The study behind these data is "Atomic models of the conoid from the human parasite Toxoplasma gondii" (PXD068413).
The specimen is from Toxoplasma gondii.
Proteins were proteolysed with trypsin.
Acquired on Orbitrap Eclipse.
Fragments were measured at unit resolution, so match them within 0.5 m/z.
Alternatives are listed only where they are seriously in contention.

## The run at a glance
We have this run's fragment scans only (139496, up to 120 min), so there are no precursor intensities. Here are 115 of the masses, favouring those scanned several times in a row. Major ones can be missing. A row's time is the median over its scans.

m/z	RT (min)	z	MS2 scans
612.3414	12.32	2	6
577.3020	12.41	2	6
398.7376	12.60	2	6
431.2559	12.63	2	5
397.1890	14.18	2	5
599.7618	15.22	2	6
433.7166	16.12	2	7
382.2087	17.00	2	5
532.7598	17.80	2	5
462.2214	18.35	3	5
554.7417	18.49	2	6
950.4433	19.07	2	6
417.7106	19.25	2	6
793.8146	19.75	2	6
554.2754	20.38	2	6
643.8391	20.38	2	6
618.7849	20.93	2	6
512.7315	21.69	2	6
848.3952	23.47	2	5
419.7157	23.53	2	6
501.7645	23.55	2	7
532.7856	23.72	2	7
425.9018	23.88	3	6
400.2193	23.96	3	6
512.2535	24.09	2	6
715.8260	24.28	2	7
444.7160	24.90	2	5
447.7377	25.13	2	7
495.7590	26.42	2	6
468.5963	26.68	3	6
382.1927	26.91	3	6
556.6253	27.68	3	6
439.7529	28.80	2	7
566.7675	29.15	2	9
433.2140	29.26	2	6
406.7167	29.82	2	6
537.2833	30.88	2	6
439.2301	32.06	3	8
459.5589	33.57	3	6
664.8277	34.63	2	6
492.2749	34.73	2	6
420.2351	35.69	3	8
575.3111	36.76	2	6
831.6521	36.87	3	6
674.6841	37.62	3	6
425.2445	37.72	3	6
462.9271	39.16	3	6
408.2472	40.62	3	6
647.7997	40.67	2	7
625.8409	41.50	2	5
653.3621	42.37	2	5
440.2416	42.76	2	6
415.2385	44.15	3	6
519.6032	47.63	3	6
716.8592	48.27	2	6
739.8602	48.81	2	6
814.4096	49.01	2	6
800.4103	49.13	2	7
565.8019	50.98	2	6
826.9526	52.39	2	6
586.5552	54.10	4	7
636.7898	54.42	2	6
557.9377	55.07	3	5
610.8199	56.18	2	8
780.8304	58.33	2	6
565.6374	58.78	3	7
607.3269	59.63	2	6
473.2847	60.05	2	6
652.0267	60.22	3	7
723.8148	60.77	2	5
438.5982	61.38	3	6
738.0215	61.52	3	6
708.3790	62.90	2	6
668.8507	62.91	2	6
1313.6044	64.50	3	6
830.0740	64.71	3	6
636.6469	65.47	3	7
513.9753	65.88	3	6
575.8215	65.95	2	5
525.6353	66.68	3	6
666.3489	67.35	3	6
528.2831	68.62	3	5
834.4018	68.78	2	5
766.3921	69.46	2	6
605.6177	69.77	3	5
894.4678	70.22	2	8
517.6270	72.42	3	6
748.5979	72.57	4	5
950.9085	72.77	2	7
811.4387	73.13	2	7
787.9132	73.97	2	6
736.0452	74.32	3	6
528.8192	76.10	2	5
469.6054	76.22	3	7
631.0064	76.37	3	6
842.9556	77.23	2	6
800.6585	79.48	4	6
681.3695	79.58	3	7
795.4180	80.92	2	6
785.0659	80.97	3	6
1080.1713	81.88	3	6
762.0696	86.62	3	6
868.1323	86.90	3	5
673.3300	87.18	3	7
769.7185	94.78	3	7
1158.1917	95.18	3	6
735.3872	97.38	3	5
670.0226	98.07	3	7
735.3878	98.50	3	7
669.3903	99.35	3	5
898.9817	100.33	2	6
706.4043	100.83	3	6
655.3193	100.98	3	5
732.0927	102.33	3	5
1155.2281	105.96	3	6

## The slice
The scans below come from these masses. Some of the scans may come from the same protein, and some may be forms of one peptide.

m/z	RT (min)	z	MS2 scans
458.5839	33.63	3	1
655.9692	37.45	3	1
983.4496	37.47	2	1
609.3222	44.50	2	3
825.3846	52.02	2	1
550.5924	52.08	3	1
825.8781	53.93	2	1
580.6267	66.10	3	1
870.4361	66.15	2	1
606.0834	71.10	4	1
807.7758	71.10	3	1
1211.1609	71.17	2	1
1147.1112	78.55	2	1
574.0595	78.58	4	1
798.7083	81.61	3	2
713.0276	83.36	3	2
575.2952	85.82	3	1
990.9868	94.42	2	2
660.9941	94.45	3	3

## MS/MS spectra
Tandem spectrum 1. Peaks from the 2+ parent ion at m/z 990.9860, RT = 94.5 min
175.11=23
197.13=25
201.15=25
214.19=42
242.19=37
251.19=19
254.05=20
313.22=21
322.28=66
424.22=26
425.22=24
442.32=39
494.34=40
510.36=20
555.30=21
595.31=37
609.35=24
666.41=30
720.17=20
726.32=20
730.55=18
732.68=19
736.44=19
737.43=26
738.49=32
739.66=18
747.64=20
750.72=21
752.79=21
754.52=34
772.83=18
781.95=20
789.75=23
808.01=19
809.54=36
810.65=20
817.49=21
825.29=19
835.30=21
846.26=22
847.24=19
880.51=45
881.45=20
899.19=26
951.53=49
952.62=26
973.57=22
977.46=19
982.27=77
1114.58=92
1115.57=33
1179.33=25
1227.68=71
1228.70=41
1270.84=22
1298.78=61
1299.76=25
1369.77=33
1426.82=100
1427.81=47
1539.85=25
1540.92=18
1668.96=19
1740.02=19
Assignments: 175.11 y1, 322.28 y2, 494.34 y4, 609.35 y5, 738.49 y6, 809.54 y7, 880.51 y8, 951.53 y9, 1114.58 y10, 1227.68 y11, 1298.78 y12, 1369.77 y13, 1426.82 y14, 1539.85 y15, 1668.96 y16, 835.30 y16^2, 1740.02 y17, 242.19 b2, 313.22 b3, 442.32 b4, 555.30 b5, 754.52 b8, 424.22 b4-H2O, 666.41 b7-NH3, 736.44 b8-H2O, 737.43 b8-NH3, 214.19 a2, 982.27 precursor-H2O^2, 739.66 y6 M+1, 810.65 y7 M+1, 881.45 y8 M+1, 952.62 y9 M+1, 1115.57 y10 M+1, 1228.70 y11 M+1, 1299.76 y12 M+1, 1427.81 y14 M+1, 1540.92 y15 M+1
Shortlist:
1. QIAELGAALYAAAEDGDFR: almost certain
Protein: Uncharacterized protein (TGRH88_046610, A0A7J6JZX6)

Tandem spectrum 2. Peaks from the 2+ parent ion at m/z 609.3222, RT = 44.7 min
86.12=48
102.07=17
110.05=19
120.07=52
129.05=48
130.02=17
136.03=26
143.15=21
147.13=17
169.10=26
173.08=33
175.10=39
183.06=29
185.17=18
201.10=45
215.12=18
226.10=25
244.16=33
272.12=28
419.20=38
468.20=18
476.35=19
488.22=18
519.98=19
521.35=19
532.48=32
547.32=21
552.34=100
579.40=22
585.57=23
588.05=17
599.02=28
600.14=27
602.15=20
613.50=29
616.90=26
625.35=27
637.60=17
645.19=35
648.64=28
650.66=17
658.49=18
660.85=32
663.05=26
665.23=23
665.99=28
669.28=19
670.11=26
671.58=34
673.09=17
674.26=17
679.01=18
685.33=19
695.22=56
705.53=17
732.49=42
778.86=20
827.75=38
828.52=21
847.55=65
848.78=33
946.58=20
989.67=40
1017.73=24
Assignments: 147.13 y1, 419.20 y4, 532.48 y5, 645.19 y6, 732.49 y7, 847.55 y8, 946.58 y9, 1017.73 y10, 201.10 b2, 272.12 b3, 129.05 y1-H2O, 183.06 b2-H2O, 468.20 b5-H2O, 102.07 a1, 173.08 a2, 244.16 a3, 86.12 L/I immonium
Shortlist:
1. EAAVDSLISQGK: almost certain
Protein: Uncharacterized protein (TGRH88_046610, A0A7J6JZX6)

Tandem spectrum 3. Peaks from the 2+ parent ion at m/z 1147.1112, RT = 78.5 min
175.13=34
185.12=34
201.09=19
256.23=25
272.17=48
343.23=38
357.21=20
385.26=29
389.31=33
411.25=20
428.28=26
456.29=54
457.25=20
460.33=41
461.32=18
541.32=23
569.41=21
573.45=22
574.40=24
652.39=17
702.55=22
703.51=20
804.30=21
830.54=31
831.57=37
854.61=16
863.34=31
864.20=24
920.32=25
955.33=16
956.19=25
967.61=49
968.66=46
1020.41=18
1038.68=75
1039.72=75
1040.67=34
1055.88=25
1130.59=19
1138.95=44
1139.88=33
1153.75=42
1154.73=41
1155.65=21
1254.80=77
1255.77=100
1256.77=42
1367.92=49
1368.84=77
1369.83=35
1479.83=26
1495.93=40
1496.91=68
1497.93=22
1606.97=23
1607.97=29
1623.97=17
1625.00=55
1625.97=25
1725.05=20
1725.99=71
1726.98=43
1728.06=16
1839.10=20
Assignments: 175.13 y1, 389.31 y3, 460.33 y4, 573.45 y5, 702.55 y6, 830.54 y7, 967.61 y8, 1038.68 y9, 1153.75 y10, 1254.80 y11, 1367.92 y12, 1495.93 y13, 1623.97 y14, 1725.05 y15, 863.34 y15^2, 955.33 y17^2, 185.12 b2, 256.23 b3, 385.26 b4, 456.29 b5, 569.41 b6, 1039.72 b10, 1255.77 b12, 1606.97 y14-NH3, 652.39 b7-H2O, 428.28 a5, 457.25 b5 M+1, 1040.67 b10 M+1, 1256.77 b12 M+1
Shortlist:
1. LAAEALTQQLTDAHQEIATLR: almost certain
Protein: Uncharacterized protein (TGRH88_046610, A0A7J6JZX6)

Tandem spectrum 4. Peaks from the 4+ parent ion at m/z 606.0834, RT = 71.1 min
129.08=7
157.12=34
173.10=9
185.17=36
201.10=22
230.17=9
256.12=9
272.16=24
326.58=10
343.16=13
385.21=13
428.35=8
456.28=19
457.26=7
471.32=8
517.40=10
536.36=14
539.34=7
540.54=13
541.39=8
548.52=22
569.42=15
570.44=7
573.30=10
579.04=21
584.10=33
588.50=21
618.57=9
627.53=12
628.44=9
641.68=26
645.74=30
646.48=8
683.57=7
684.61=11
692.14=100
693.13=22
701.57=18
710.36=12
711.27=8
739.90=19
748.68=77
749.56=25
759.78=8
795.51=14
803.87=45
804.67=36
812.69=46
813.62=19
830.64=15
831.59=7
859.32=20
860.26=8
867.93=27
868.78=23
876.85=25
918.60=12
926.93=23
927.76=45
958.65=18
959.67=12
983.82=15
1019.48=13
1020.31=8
Against scan 3, the neutral mass is about 128.10 Da heavier. The peaks in common include that scan's b2, b3, b4, b5 and b6. Moved by the same mass: that scan's y3 to 517.40 (y4 here), y4 to 588.50 (y5 here), y5 to 701.57 (y6 here), y6 to 830.64 (y7 here), y7 to 958.65 (y8 here).
Assignments: 517.40 y4, 588.50 y5, 701.57 y6, 830.64 y7, 958.65 y8, 548.52 y9^2, 584.10 y10^2, 641.68 y11^2, 692.14 y12^2, 748.68 y13^2, 812.69 y14^2, 876.85 y15^2, 926.93 y16^2, 618.57 y16^3, 983.82 y17^2, 1019.48 y18^2, 185.17 b2, 256.12 b3, 385.21 b4, 456.28 b5, 569.42 b6, 129.08 y1-H2O, 157.12 a2, 457.26 b5 M+1, 831.59 y7 M+1, 959.67 y8 M+1
Shortlist:
1. LAAEALTQQLTDAHQEIATLRK: almost certain
Protein: Uncharacterized protein (TGRH88_046610, A0A7J6JZX6)

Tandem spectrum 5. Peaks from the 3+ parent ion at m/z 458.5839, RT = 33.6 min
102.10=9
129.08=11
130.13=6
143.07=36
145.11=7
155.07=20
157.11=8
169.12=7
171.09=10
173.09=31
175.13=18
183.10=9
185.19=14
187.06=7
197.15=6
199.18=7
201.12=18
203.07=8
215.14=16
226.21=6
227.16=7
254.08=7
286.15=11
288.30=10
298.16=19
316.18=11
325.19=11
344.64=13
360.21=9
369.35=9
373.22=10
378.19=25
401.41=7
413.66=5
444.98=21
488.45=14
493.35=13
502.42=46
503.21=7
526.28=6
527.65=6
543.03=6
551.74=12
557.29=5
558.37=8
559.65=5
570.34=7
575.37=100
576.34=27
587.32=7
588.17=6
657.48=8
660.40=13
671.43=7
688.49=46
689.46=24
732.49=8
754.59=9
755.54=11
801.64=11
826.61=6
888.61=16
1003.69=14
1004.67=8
Against scan 2, this peptide measures about 156.10 Da heavier. Recurring here: scan 2's b2. Moved by the same mass: that scan's y4 to 575.37 (y5 here), y5 to 688.49 (y6 here), y6 to 801.64 (y7 here), y7 to 888.61 (y8 here), y8 to 1003.69 (y9 here).
Assignments: 175.13 y1, 360.21 y3, 488.45 y4, 575.37 y5, 288.30 y5^2, 688.49 y6, 344.64 y6^2, 801.64 y7, 401.41 y7^2, 888.61 y8, 444.98 y8^2, 1003.69 y9, 502.42 y9^2, 551.74 y10^2, 587.32 y11^2, 201.12 b2, 557.29 y5-H2O, 558.37 y5-NH3, 671.43 y6-NH3, 493.35 y9-H2O^2, 543.03 y10-H2O^2, 183.10 b2-H2O, 102.10 a1, 173.09 a2, 576.34 y5 M+1, 689.46 y6 M+1, 1004.67 y9 M+1
Shortlist:
1. EAAVDSLISQGKR: almost certain
Protein: Uncharacterized protein (TGRH88_046610, A0A7J6JZX6)

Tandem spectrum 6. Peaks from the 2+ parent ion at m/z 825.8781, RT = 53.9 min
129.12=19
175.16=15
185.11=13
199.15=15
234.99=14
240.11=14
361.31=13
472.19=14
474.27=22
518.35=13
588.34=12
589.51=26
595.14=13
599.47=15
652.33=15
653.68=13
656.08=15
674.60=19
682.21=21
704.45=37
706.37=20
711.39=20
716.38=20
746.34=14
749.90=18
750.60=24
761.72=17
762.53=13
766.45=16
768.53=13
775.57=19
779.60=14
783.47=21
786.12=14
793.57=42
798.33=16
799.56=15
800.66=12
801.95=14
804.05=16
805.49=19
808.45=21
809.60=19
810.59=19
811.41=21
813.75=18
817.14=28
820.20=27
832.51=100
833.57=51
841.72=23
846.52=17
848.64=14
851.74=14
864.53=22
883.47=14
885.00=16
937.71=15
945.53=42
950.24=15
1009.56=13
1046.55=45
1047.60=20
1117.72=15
Assignments: 175.16 y1, 361.31 y3, 474.27 y4, 589.51 y5, 704.45 y6, 775.57 y7, 832.51 y8, 945.53 y9, 1046.55 y10, 1117.72 y11, 674.60 y13^2, 768.53 y15^2, 706.37 b7, 199.15 b2-H2O, 817.14 precursor-H2O^2, 833.57 y8 M+1, 1047.60 y10 M+1
Shortlist:
1. DTSDDATLGAN[Deamidated]DISVR: almost certain
Protein: Uncharacterized protein (TGRH88_046610, A0A7J6JZX6)

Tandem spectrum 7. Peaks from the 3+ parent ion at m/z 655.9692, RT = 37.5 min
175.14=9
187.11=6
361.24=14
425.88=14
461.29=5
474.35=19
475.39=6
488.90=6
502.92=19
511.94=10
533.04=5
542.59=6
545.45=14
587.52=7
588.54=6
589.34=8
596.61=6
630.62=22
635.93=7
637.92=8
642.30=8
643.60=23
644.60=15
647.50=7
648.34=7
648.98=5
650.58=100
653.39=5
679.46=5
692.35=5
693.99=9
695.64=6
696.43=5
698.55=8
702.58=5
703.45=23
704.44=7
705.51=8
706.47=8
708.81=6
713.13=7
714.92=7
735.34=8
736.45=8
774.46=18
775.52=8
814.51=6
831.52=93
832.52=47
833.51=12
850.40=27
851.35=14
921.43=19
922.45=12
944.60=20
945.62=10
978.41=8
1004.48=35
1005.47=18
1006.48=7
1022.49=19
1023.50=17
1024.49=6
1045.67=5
Relative to scan 6, this peptide measures about 315.14 Da heavier. The peaks in common include that scan's y1, y3, y4 and y5.
Assignments: 175.14 y1, 361.24 y3, 474.35 y4, 589.34 y5, 703.45 y6, 774.46 y7, 831.52 y8, 944.60 y9, 1045.67 y10, 735.34 b6, 850.40 b7, 425.88 b7^2, 921.43 b8, 461.29 b8^2, 1022.49 b9, 511.94 b9^2, 814.51 y8-NH3, 1004.48 b9-H2O, 502.92 b9-H2O^2, 475.39 y4 M+1, 704.44 y6 M+1, 775.52 y7 M+1, 832.52 y8 M+1, 851.35 b7 M+1, 922.45 b8 M+1, 945.62 y9 M+1, 1005.47 b9-H2O M+1
Shortlist:
1. C[Carbamidomethyl]RDTSDDATLGANDISVR: almost certain
Protein: Uncharacterized protein (TGRH88_046610, A0A7J6JZX6)

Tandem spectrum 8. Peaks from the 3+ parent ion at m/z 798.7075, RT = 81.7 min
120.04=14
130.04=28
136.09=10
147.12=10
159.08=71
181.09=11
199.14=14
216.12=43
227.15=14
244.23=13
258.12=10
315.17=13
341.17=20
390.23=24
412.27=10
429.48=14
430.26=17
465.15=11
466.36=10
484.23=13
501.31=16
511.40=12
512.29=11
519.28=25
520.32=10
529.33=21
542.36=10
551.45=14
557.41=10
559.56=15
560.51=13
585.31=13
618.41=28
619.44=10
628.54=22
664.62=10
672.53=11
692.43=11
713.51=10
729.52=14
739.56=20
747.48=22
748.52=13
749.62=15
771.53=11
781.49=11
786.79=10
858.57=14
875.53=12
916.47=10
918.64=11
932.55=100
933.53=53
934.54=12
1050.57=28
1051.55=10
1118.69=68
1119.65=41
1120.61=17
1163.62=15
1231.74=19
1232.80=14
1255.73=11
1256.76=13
Assignments: 147.12 y1, 390.23 y3, 519.28 y4, 618.41 y5, 747.48 y6, 875.53 y7, 932.55 y8, 1118.69 y9, 1231.74 y10, 216.12 b2, 315.17 b3, 430.26 b4, 529.33 b5, 692.43 b6, 1050.57 b10, 1163.62 b11, 199.14 b2-NH3, 412.27 b4-H2O, 511.40 b5-H2O, 136.09 Y immonium, 159.08 W immonium, 520.32 y4 M+1, 619.44 y5 M+1, 748.52 y6 M+1, 1051.55 b10 M+1, 1119.65 y9 M+1, 1232.80 y10 M+1
Shortlist:
1. SQVDVYGEDGLLWGQEVENEK: almost certain
Protein: Uncharacterized protein (TGRH88_046610, A0A7J6JZX6)

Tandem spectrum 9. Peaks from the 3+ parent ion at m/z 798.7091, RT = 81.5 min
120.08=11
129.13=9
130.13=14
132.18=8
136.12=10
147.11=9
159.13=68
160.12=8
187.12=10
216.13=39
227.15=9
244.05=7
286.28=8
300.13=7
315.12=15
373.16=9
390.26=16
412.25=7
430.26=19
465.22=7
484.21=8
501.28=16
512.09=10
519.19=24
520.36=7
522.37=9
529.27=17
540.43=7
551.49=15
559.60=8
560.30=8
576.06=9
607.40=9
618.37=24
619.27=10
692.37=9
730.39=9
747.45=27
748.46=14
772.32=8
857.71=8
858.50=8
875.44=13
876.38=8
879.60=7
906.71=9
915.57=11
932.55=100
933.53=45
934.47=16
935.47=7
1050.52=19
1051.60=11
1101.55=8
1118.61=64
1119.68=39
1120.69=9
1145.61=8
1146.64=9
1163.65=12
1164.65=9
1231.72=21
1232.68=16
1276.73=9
Same precursor as scan 8 and at about the same time. Shared peaks include scan 8's y3, y4, y5, y6, y7, y8, y9 and y10.
Assignments: 147.11 y1, 390.26 y3, 519.19 y4, 618.37 y5, 747.45 y6, 875.44 y7, 932.55 y8, 1118.61 y9, 1231.72 y10, 216.13 b2, 315.12 b3, 430.26 b4, 529.27 b5, 692.37 b6, 1050.52 b10, 1163.65 b11, 1276.73 b12, 129.13 y1-H2O, 130.13 y1-NH3, 730.39 y6-NH3, 858.50 y7-NH3, 915.57 y8-NH3, 1101.55 y9-NH3, 607.40 y10-H2O^2, 412.25 b4-H2O, 501.28 y4-H2O or a5, 136.12 Y immonium, 159.13 W immonium, 520.36 y4 M+1, 619.27 y5 M+1, 748.46 y6 M+1, 876.38 y7 M+1, 1051.60 b10 M+1, 1119.68 y9 M+1, 1164.65 b11 M+1, 1232.68 y10 M+1
Shortlist:
1. SQVDVYGEDGLLWGQEVENEK: almost certain
Protein: Uncharacterized protein (TGRH88_046610, A0A7J6JZX6)

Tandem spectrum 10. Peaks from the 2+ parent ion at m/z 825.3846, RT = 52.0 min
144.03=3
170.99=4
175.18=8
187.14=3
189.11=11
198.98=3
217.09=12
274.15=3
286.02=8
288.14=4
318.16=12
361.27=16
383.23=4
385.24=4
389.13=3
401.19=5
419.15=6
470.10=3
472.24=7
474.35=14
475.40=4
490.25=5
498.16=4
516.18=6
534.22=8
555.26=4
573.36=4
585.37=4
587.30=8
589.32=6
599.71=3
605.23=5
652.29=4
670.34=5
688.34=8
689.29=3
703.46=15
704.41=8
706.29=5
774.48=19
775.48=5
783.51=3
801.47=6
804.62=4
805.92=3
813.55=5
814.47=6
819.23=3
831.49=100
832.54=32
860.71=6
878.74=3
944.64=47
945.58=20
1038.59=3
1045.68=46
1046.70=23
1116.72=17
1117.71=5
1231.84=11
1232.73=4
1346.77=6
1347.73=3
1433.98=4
Relative to scan 6, the neutral mass is about 0.99 Da lighter. Recurring here: scan 6's b7, y1, y3, y4 and y5.
Assignments: 175.18 y1, 274.15 y2, 361.27 y3, 474.35 y4, 589.32 y5, 703.46 y6, 774.48 y7, 831.49 y8, 944.64 y9, 1045.68 y10, 1116.72 y11, 1231.84 y12, 1346.77 y13, 217.09 b2, 419.15 b4, 534.22 b5, 605.23 b6, 706.29 b7, 813.55 y8-H2O, 814.47 y8-NH3, 401.19 b4-H2O, 516.18 b5-H2O, 587.30 b6-H2O, 688.34 b7-H2O, 801.47 b8-H2O, 189.11 a2, 475.40 y4 M+1, 704.41 y6 M+1, 775.48 y7 M+1, 832.54 y8 M+1, 945.58 y9 M+1, 1046.70 y10 M+1, 1117.71 y11 M+1, 1232.73 y12 M+1, 1347.73 y13 M+1
Shortlist:
1. DTSDDATLGANDISVR: almost certain
Protein: Uncharacterized protein (TGRH88_046610, A0A7J6JZX6)

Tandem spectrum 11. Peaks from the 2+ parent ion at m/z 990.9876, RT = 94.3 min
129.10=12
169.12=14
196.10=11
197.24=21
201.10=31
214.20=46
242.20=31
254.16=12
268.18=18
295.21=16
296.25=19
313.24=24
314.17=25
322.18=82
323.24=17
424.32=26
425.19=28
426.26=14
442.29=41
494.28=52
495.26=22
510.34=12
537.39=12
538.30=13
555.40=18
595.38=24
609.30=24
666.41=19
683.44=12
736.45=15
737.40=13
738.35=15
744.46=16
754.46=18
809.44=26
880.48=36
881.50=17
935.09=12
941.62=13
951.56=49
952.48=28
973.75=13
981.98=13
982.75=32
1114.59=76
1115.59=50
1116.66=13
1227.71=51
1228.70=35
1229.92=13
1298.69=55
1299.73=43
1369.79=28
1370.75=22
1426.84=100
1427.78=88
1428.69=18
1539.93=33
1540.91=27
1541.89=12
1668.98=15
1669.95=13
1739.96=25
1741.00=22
Same precursor as scan 1 and at about the same time. The peaks in common include that scan's y10, y11, y12, y13, y14, y15, y16 and y17.
Assignments: 322.18 y2, 494.28 y4, 609.30 y5, 738.35 y6, 809.44 y7, 880.48 y8, 951.56 y9, 1114.59 y10, 1227.71 y11, 1298.69 y12, 1369.79 y13, 1426.84 y14, 1539.93 y15, 1668.98 y16, 1739.96 y17, 242.20 b2, 313.24 b3, 442.29 b4, 555.40 b5, 683.44 b7, 754.46 b8, 295.21 b3-H2O, 296.25 b3-NH3, 424.32 b4-H2O, 425.19 b4-NH3, 537.39 b5-H2O, 538.30 b5-NH3, 595.38 b6-NH3, 666.41 b7-NH3, 736.45 b8-H2O, 214.20 a2, 981.98 precursor-H2O^2, 495.26 y4 M+1, 881.50 y8 M+1, 952.48 y9 M+1, 1115.59 y10 M+1, 1228.70 y11 M+1, 1299.73 y12 M+1, 1370.75 y13 M+1, 1427.78 y14 M+1, 1540.91 y15 M+1, 1669.95 y16 M+1, 1741.00 y17 M+1
Shortlist:
1. QIAELGAALYAAAEDGDFR: almost certain
Protein: Uncharacterized protein (TGRH88_046610, A0A7J6JZX6)

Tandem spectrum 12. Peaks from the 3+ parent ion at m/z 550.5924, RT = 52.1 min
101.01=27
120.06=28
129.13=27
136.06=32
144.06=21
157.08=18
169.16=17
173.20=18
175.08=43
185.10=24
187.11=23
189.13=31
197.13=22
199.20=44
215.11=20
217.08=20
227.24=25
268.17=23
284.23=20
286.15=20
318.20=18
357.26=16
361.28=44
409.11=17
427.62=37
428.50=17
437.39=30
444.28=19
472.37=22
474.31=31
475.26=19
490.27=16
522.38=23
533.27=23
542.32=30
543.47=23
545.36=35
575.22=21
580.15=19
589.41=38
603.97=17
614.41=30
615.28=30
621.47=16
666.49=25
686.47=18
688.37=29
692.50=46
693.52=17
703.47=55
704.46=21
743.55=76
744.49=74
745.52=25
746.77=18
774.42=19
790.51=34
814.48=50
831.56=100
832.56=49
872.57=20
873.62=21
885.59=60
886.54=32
The same neutral mass as scan 10, at another charge and at about the same time. Shared peaks include scan 10's b2, y1, y3, y4, y5, y6, y7 and y8.
Assignments: 175.08 y1, 361.28 y3, 474.31 y4, 589.41 y5, 703.47 y6, 774.42 y7, 831.56 y8, 217.08 b2, 286.15 b3-H2O, 522.38 b11-H2O^2, 189.13 a2, 704.46 y6 M+1, 832.56 y8 M+1
Shortlist:
1. DTSDDATLGANDISVR: almost certain
Protein: Uncharacterized protein (TGRH88_046610, A0A7J6JZX6)

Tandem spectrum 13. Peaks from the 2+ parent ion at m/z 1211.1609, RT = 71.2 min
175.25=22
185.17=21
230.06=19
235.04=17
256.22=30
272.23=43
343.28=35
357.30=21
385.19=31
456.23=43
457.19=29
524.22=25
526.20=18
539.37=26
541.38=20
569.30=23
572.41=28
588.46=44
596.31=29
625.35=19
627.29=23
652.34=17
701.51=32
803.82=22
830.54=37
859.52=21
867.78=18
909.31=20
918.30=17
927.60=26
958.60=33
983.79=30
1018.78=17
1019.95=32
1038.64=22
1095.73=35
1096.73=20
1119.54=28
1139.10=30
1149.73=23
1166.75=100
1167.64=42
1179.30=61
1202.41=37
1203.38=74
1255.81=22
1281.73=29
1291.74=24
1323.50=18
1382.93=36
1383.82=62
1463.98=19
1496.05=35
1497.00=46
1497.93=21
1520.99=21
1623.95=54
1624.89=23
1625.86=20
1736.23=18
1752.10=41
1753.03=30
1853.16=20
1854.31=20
The same neutral mass as scan 4, at another charge and at about the same time. Shared peaks include scan 4's b4, b5, b6, y5, y6, y7, y8 and y17^2.
Assignments: 588.46 y5, 701.51 y6, 830.54 y7, 958.60 y8, 1095.73 y9, 1166.75 y10, 1281.73 y11, 1382.93 y12, 1496.05 y13, 1623.95 y14, 1752.10 y15, 1853.16 y16, 983.79 y17^2, 185.17 b2, 256.22 b3, 385.19 b4, 456.23 b5, 569.30 b6, 1255.81 b12, 1149.73 y10-NH3, 867.78 y15-H2O^2, 918.30 y16-H2O^2, 652.34 b7-H2O, 357.30 a4, 541.38 a6, 1202.41 precursor-H2O^2, 1096.73 y9 M+1, 1167.64 y10 M+1, 1624.89 y14 M+1, 1753.03 y15 M+1, 1854.31 y16 M+1
Shortlist:
1. LAAEALTQQLTDAHQEIATLRK: almost certain
Protein: Uncharacterized protein (TGRH88_046610, A0A7J6JZX6)

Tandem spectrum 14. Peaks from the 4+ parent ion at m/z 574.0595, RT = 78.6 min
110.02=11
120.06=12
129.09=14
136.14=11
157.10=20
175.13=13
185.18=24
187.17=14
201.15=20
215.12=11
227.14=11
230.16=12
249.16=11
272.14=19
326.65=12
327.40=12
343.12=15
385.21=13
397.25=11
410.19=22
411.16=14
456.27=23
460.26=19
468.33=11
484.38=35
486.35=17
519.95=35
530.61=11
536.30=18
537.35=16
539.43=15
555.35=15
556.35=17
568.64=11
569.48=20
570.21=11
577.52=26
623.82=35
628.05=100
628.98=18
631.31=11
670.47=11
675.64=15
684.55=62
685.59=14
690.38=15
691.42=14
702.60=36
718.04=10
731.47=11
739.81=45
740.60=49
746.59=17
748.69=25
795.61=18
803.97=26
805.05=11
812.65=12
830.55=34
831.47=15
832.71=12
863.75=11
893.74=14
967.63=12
The same neutral mass as scan 3, at another charge and at about the same time. The peaks in common include scan 3's b4, b5, b6, y1, y4, y6, y7 and y8.
Assignments: 175.13 y1, 460.26 y4, 702.60 y6, 830.55 y7, 967.63 y8, 484.38 y8^2, 577.52 y10^2, 628.05 y11^2, 684.55 y12^2, 748.69 y13^2, 812.65 y14^2, 185.18 b2, 385.21 b4, 456.27 b5, 569.48 b6, 670.47 b7, 556.35 y5-NH3, 157.10 a2 or y1-H2O, 519.95 y9^2 or b10^2, 110.02 H immonium, 831.47 y7 M+1
Shortlist:
1. LAAEALTQQLTDAHQEIATLR: almost certain
Protein: Uncharacterized protein (TGRH88_046610, A0A7J6JZX6)

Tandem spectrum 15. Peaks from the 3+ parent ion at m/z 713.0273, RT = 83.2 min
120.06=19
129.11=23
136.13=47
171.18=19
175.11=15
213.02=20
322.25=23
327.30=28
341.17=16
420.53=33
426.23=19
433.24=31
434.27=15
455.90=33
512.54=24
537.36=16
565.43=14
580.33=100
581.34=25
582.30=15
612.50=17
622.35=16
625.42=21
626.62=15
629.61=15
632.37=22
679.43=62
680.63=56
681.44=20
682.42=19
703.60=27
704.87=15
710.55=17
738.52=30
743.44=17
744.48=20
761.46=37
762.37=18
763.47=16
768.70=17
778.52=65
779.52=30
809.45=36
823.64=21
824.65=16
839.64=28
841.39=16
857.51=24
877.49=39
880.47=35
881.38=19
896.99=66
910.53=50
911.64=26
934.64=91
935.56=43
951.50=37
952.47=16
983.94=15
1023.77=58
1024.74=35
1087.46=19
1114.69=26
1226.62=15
Compared with scan 11, this peptide measures about 156.10 Da heavier. The peaks in common include that scan's y2, y6, y7, y8, y9 and y10. Moved by the same mass: scan 11's b7 to 839.64 (b8 here), b8 to 910.53 (b9 here).
Assignments: 175.11 y1, 322.25 y2, 738.52 y6, 809.45 y7, 880.47 y8, 951.50 y9, 1114.69 y10, 768.70 b7, 839.64 b8, 420.53 b8^2, 910.53 b9, 455.90 b9^2, 1023.77 b10, 512.54 b10^2, 629.61 b12^2, 580.33 b5-H2O, 129.11 a1, 120.06 F immonium, 136.13 Y immonium, 581.34 b5-H2O M+1, 881.38 y8 M+1, 911.64 b9 M+1, 952.47 y9 M+1, 1024.74 b10 M+1
Shortlist:
1. RQIAELGAALYAAAEDGDFR: almost certain
Protein: Uncharacterized protein (TGRH88_046610, A0A7J6JZX6)

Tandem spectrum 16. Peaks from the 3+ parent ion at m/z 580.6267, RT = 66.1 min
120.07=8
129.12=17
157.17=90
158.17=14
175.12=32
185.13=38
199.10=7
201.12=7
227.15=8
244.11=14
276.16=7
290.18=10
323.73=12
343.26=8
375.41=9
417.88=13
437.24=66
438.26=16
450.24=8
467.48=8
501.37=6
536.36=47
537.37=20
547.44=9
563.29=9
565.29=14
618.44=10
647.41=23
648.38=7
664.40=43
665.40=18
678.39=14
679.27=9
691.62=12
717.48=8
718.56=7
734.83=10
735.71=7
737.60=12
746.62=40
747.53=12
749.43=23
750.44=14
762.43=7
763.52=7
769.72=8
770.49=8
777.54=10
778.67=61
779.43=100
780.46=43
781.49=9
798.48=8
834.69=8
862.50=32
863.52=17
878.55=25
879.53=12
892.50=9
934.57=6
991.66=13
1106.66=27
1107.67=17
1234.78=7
Assignments: 175.12 y1, 290.18 y2, 437.24 y3, 536.36 y4, 664.40 y5, 779.43 y6, 878.55 y7, 991.66 y8, 1106.66 y9, 1234.78 y10, 691.62 y11^2, 734.83 y12^2, 778.67 y13^2, 185.13 b2, 749.43 b7, 375.41 b7^2, 862.50 b8, 647.41 y5-NH3, 762.43 y6-NH3, 157.17 a2 or y1-H2O, 120.07 F immonium, 438.26 y3 M+1, 537.37 y4 M+1, 648.38 y5-NH3 M+1, 665.40 y5 M+1, 750.44 b7 M+1, 780.46 y6 M+1, 863.52 b8 M+1, 879.53 y7 M+1, 1107.67 y9 M+1
Shortlist:
1. ALSSM[Oxidation]KDLVDQVFDR: almost certain
Protein: Uncharacterized protein (TGRH88_046610, A0A7J6JZX6)

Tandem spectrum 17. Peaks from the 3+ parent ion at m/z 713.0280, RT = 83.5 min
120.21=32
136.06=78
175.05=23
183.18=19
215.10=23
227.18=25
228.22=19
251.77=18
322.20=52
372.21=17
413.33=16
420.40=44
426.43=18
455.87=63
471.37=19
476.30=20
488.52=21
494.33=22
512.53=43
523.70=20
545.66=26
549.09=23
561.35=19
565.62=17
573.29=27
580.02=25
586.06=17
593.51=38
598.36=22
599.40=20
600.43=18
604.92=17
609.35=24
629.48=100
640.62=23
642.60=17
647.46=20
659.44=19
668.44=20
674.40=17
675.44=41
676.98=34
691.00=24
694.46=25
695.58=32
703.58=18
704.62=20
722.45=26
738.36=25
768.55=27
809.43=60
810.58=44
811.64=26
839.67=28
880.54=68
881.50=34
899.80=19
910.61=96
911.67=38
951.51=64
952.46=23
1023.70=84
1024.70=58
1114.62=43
The same precursor as scan 15 and at about the same time. Shared peaks include scan 15's b10^2, b12^2, y2, y6, y7, y8, y9 and y10.
Assignments: 322.20 y2, 494.33 y4, 609.35 y5, 738.36 y6, 809.43 y7, 880.54 y8, 951.51 y9, 1114.62 y10, 598.36 b5, 768.55 b7, 839.67 b8, 420.40 b8^2, 910.61 b9, 455.87 b9^2, 1023.70 b10, 512.53 b10^2, 629.48 b12^2, 694.46 b6-NH3, 476.30 y4-H2O or y9^2, 120.21 F immonium, 136.06 Y immonium, 881.50 y8 M+1, 911.67 b9 M+1, 952.46 y9 M+1, 1024.70 b10 M+1
Shortlist:
1. RQIAELGAALYAAAEDGDFR: almost certain
Protein: Uncharacterized protein (TGRH88_046610, A0A7J6JZX6)

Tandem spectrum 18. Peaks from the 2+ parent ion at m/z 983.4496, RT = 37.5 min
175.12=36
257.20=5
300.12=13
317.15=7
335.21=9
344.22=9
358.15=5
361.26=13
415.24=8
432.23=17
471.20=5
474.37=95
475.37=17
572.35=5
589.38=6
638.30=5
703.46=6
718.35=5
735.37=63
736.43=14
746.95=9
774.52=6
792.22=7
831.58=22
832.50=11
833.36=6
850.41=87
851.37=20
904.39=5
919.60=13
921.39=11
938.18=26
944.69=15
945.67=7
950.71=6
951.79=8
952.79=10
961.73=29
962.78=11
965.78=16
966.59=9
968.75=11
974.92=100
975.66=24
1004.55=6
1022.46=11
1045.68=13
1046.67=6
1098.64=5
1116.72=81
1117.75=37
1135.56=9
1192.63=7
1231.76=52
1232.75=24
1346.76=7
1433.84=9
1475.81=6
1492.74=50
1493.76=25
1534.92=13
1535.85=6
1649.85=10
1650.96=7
The same neutral mass as scan 7, at another charge and at about the same time. Recurring here: that scan's y3, y4, y5, y6, y7, y8, y9 and y10.
Assignments: 175.12 y1, 361.26 y3, 474.37 y4, 589.38 y5, 703.46 y6, 774.52 y7, 831.58 y8, 944.69 y9, 1045.68 y10, 1116.72 y11, 1231.76 y12, 1346.76 y13, 1433.84 y14, 1534.92 y15, 1649.85 y16, 317.15 b2, 432.23 b3, 735.37 b6, 850.41 b7, 921.39 b8, 1022.46 b9, 1135.56 b10, 1192.63 b11, 1492.74 b14, 746.95 b14^2, 257.20 y2-NH3, 344.22 y3-NH3, 572.35 y5-NH3, 1098.64 y11-H2O, 300.12 b2-NH3, 415.24 b3-NH3, 718.35 b6-NH3, 904.39 b8-NH3, 1004.55 b9-H2O, 1475.81 b14-NH3, 974.92 precursor-H2O^2, 475.37 y4 M+1, 736.43 b6 M+1, 832.50 y8 M+1, 851.37 b7 M+1, 945.67 y9 M+1, 1046.67 y10 M+1, 1117.75 y11 M+1, 1232.75 y12 M+1, 1493.76 b14 M+1, 1535.85 y15 M+1, 1650.96 y16 M+1
Shortlist:
1. C[Carbamidomethyl]RDTSDDATLGANDISVR: almost certain
Protein: Uncharacterized protein (TGRH88_046610, A0A7J6JZX6)

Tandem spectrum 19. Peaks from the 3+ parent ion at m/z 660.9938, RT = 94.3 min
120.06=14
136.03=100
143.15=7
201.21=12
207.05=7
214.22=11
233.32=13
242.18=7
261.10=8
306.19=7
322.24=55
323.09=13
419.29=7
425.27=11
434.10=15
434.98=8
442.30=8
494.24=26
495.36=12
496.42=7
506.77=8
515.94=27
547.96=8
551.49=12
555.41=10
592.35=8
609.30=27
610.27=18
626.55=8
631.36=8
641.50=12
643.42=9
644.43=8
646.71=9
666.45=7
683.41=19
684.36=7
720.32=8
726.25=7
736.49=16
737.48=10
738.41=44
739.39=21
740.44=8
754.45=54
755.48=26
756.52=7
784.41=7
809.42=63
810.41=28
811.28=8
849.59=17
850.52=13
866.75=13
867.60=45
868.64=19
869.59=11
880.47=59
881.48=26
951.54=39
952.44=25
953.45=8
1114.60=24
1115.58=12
Same neutral mass as scan 11, at another charge and at about the same time. The peaks in common include that scan's y2, y4, y5, y6, y7, y8, y9 and y10.
Assignments: 322.24 y2, 494.24 y4, 609.30 y5, 738.41 y6, 809.42 y7, 880.47 y8, 951.54 y9, 1114.60 y10, 242.18 b2, 442.30 b4, 555.41 b5, 683.41 b7, 754.45 b8, 867.60 b9, 515.94 b10^2, 551.49 b11^2, 419.29 y3-H2O, 592.35 y5-NH3, 666.45 b7-NH3, 736.49 b8-H2O, 849.59 b9-H2O, 214.22 a2, 425.27 b4-NH3 or b9-H2O^2, 120.06 F immonium, 136.03 Y immonium, 495.36 y4 M+1, 684.36 b7 M+1, 739.39 y6 M+1, 755.48 b8 M+1, 810.41 y7 M+1, 868.64 b9 M+1, 881.48 y8 M+1, 952.44 y9 M+1, 1115.58 y10 M+1
Shortlist:
1. QIAELGAALYAAAEDGDFR: almost certain
Protein: Uncharacterized protein (TGRH88_046610, A0A7J6JZX6)

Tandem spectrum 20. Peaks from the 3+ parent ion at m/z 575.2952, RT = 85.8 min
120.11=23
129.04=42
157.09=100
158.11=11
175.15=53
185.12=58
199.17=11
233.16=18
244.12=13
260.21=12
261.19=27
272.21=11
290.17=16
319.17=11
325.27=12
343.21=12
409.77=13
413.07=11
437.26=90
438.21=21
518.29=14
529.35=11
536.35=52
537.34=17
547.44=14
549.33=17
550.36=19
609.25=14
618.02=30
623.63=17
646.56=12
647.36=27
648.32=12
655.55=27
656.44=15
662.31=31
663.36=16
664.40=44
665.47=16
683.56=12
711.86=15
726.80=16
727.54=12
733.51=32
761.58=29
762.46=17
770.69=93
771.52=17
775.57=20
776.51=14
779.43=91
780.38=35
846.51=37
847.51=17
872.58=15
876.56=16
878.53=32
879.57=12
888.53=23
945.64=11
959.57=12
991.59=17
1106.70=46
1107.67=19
Compared with scan 16, the neutral mass is about 15.99 Da lighter. The peaks in common include scan 16's y2, y3, y4, y5, y6, y7, y8 and y9. Shifted by that mass, divided by the ion's charge: scan 16's b7 to 733.51, b8 to 846.51, y11^2 to 683.56, y12^2 to 726.80, y13^2 to 770.69.
Assignments: 175.15 y1, 290.17 y2, 437.26 y3, 536.35 y4, 664.40 y5, 779.43 y6, 878.53 y7, 991.59 y8, 1106.70 y9, 618.02 y10^2, 683.56 y11^2, 726.80 y12^2, 770.69 y13^2, 185.12 b2, 272.21 b3, 733.51 b7, 846.51 b8, 945.64 b9, 775.57 b14^2, 518.29 y4-H2O, 647.36 y5-NH3, 157.09 y1-H2O or a2, 120.11 F immonium, 438.21 y3 M+1, 537.34 y4 M+1, 648.32 y5-NH3 M+1, 665.47 y5 M+1, 780.38 y6 M+1, 847.51 b8 M+1, 879.57 y7 M+1, 1107.67 y9 M+1
Shortlist:
1. ALSSMKDLVDQVFDR: almost certain
Protein: Uncharacterized protein (TGRH88_046610, A0A7J6JZX6)

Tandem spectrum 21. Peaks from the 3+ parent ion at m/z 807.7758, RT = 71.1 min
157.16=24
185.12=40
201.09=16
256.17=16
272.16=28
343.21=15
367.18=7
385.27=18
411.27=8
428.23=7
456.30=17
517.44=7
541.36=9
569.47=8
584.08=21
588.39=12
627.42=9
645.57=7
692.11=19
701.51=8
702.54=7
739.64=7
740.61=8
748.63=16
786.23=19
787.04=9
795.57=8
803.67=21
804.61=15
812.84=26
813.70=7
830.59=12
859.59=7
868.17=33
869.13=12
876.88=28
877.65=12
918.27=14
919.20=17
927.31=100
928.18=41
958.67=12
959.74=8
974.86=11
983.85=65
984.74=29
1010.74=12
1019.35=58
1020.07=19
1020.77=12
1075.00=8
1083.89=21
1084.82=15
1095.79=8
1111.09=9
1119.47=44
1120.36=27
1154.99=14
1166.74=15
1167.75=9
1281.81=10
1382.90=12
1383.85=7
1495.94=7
Same neutral mass as scan 4, at another charge and at about the same time. Shared peaks include that scan's y10^2, y12^2, y13^2, y14^2, y15^2, y16^2, y17^2 and y18^2.
Assignments: 517.44 y4, 588.39 y5, 701.51 y6, 830.59 y7, 958.67 y8, 1095.79 y9, 1166.74 y10, 584.08 y10^2, 1281.81 y11, 1382.90 y12, 692.11 y12^2, 1495.94 y13, 748.63 y13^2, 812.84 y14^2, 876.88 y15^2, 927.31 y16^2, 983.85 y17^2, 1019.35 y18^2, 1083.89 y19^2, 1119.47 y20^2, 1154.99 y21^2, 185.12 b2, 256.17 b3, 385.27 b4, 456.30 b5, 569.47 b6, 739.64 y13-H2O^2, 803.67 y14-H2O^2, 367.18 b4-H2O, 157.16 a2, 541.36 a6, 959.74 y8 M+1, 1167.75 y10 M+1, 1383.85 y12 M+1
Shortlist:
1. LAAEALTQQLTDAHQEIATLRK: almost certain
Protein: Uncharacterized protein (TGRH88_046610, A0A7J6JZX6)

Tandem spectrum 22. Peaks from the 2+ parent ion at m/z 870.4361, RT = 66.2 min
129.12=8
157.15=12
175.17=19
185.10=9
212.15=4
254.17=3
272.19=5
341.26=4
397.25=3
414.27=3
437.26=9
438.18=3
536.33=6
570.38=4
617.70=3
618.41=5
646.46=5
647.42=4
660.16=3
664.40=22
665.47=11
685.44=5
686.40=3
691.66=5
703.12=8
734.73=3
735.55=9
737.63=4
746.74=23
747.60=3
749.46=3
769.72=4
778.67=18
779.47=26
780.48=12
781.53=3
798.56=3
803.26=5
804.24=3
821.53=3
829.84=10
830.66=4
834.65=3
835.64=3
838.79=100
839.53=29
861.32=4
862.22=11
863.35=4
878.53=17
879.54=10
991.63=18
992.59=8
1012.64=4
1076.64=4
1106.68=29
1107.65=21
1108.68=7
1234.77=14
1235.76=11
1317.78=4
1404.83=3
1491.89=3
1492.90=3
Same neutral mass as scan 16, at another charge and at about the same time. Shared peaks include that scan's y4, y5, y6, y7, y8, y9, y10 and y13^2.
Assignments: 175.17 y1, 437.26 y3, 536.33 y4, 664.40 y5, 779.47 y6, 878.53 y7, 991.63 y8, 1106.68 y9, 1234.77 y10, 778.67 y13^2, 185.10 b2, 749.46 b7, 1076.64 b10, 646.46 y5-H2O, 254.17 b3-H2O, 341.26 b4-H2O, 157.15 y1-H2O or a2, 438.18 y3 M+1, 665.47 y5 M+1, 780.48 y6 M+1, 879.54 y7 M+1, 992.59 y8 M+1, 1107.65 y9 M+1, 1235.76 y10 M+1
Shortlist:
1. ALSSM[Oxidation]KDLVDQVFDR: almost certain
Protein: Uncharacterized protein (TGRH88_046610, A0A7J6JZX6)

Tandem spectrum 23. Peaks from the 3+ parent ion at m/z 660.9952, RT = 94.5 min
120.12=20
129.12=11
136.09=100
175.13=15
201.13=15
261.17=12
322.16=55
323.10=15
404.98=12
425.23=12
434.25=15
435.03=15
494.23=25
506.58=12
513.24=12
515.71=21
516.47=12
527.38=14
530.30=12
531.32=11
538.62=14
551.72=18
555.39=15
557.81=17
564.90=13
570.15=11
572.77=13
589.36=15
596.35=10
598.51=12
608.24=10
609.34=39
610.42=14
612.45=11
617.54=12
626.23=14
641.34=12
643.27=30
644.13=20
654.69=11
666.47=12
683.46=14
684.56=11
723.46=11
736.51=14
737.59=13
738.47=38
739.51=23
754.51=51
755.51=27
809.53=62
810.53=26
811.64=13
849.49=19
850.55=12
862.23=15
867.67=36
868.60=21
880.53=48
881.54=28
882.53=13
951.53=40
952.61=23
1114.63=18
The same neutral mass as scan 11, in a different charge state and at about the same time. The peaks in common include that scan's y2, y4, y5, y6, y7, y8, y9 and y10.
Assignments: 175.13 y1, 322.16 y2, 494.23 y4, 609.34 y5, 738.47 y6, 809.53 y7, 880.53 y8, 951.53 y9, 1114.63 y10, 557.81 y10^2, 555.39 b5, 612.45 b6, 683.46 b7, 754.51 b8, 867.67 b9, 551.72 b11^2, 666.47 b7-NH3, 736.51 b8-H2O, 120.12 F immonium, 136.09 Y immonium, 610.42 y5 M+1, 739.51 y6 M+1, 755.51 b8 M+1, 810.53 y7 M+1, 868.60 b9 M+1, 881.54 y8 M+1, 952.61 y9 M+1
Shortlist:
1. QIAELGAALYAAAEDGDFR: almost certain
Protein: Uncharacterized protein (TGRH88_046610, A0A7J6JZX6)

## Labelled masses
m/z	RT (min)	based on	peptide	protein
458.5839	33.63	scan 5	EAAVDSLISQGKR	Uncharacterized protein (A0A7J6JZX6)
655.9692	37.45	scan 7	C[Carbamidomethyl]RDTSDDATLGANDISVR	Uncharacterized protein (A0A7J6JZX6)
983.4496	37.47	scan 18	C[Carbamidomethyl]RDTSDDATLGANDISVR	Uncharacterized protein (A0A7J6JZX6)
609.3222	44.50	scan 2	EAAVDSLISQGK	Uncharacterized protein (A0A7J6JZX6)
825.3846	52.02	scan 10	DTSDDATLGANDISVR	Uncharacterized protein (A0A7J6JZX6)
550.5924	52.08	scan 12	DTSDDATLGANDISVR	Uncharacterized protein (A0A7J6JZX6)
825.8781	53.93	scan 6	DTSDDATLGAN[Deamidated]DISVR	Uncharacterized protein (A0A7J6JZX6)
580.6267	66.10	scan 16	ALSSM[Oxidation]KDLVDQVFDR	Uncharacterized protein (A0A7J6JZX6)
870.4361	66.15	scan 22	ALSSM[Oxidation]KDLVDQVFDR	Uncharacterized protein (A0A7J6JZX6)
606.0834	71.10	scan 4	LAAEALTQQLTDAHQEIATLRK	Uncharacterized protein (A0A7J6JZX6)
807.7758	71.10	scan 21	LAAEALTQQLTDAHQEIATLRK	Uncharacterized protein (A0A7J6JZX6)
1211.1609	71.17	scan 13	LAAEALTQQLTDAHQEIATLRK	Uncharacterized protein (A0A7J6JZX6)
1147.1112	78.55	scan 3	LAAEALTQQLTDAHQEIATLR	Uncharacterized protein (A0A7J6JZX6)
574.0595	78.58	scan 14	LAAEALTQQLTDAHQEIATLR	Uncharacterized protein (A0A7J6JZX6)
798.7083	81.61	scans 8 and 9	SQVDVYGEDGLLWGQEVENEK	Uncharacterized protein (A0A7J6JZX6)
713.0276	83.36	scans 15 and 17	RQIAELGAALYAAAEDGDFR	Uncharacterized protein (A0A7J6JZX6)
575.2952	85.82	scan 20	ALSSMKDLVDQVFDR	Uncharacterized protein (A0A7J6JZX6)
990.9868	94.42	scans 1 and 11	QIAELGAALYAAAEDGDFR	Uncharacterized protein (A0A7J6JZX6)
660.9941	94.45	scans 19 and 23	QIAELGAALYAAAEDGDFR	Uncharacterized protein (A0A7J6JZX6)

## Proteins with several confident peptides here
- Scans 1, 2, 3, 4, 5, 6, 7, 8, 9, 10, 11, 12, 13, 14, 15, 16, 17, 18, 19, 20, 21, 22 and 23: 10 peptides of Uncharacterized protein (TGRH88_046610, A0A7J6JZX6). These scans cover residues 573-593, 596-637, 651-681 and 693-707 of its 1082 residues.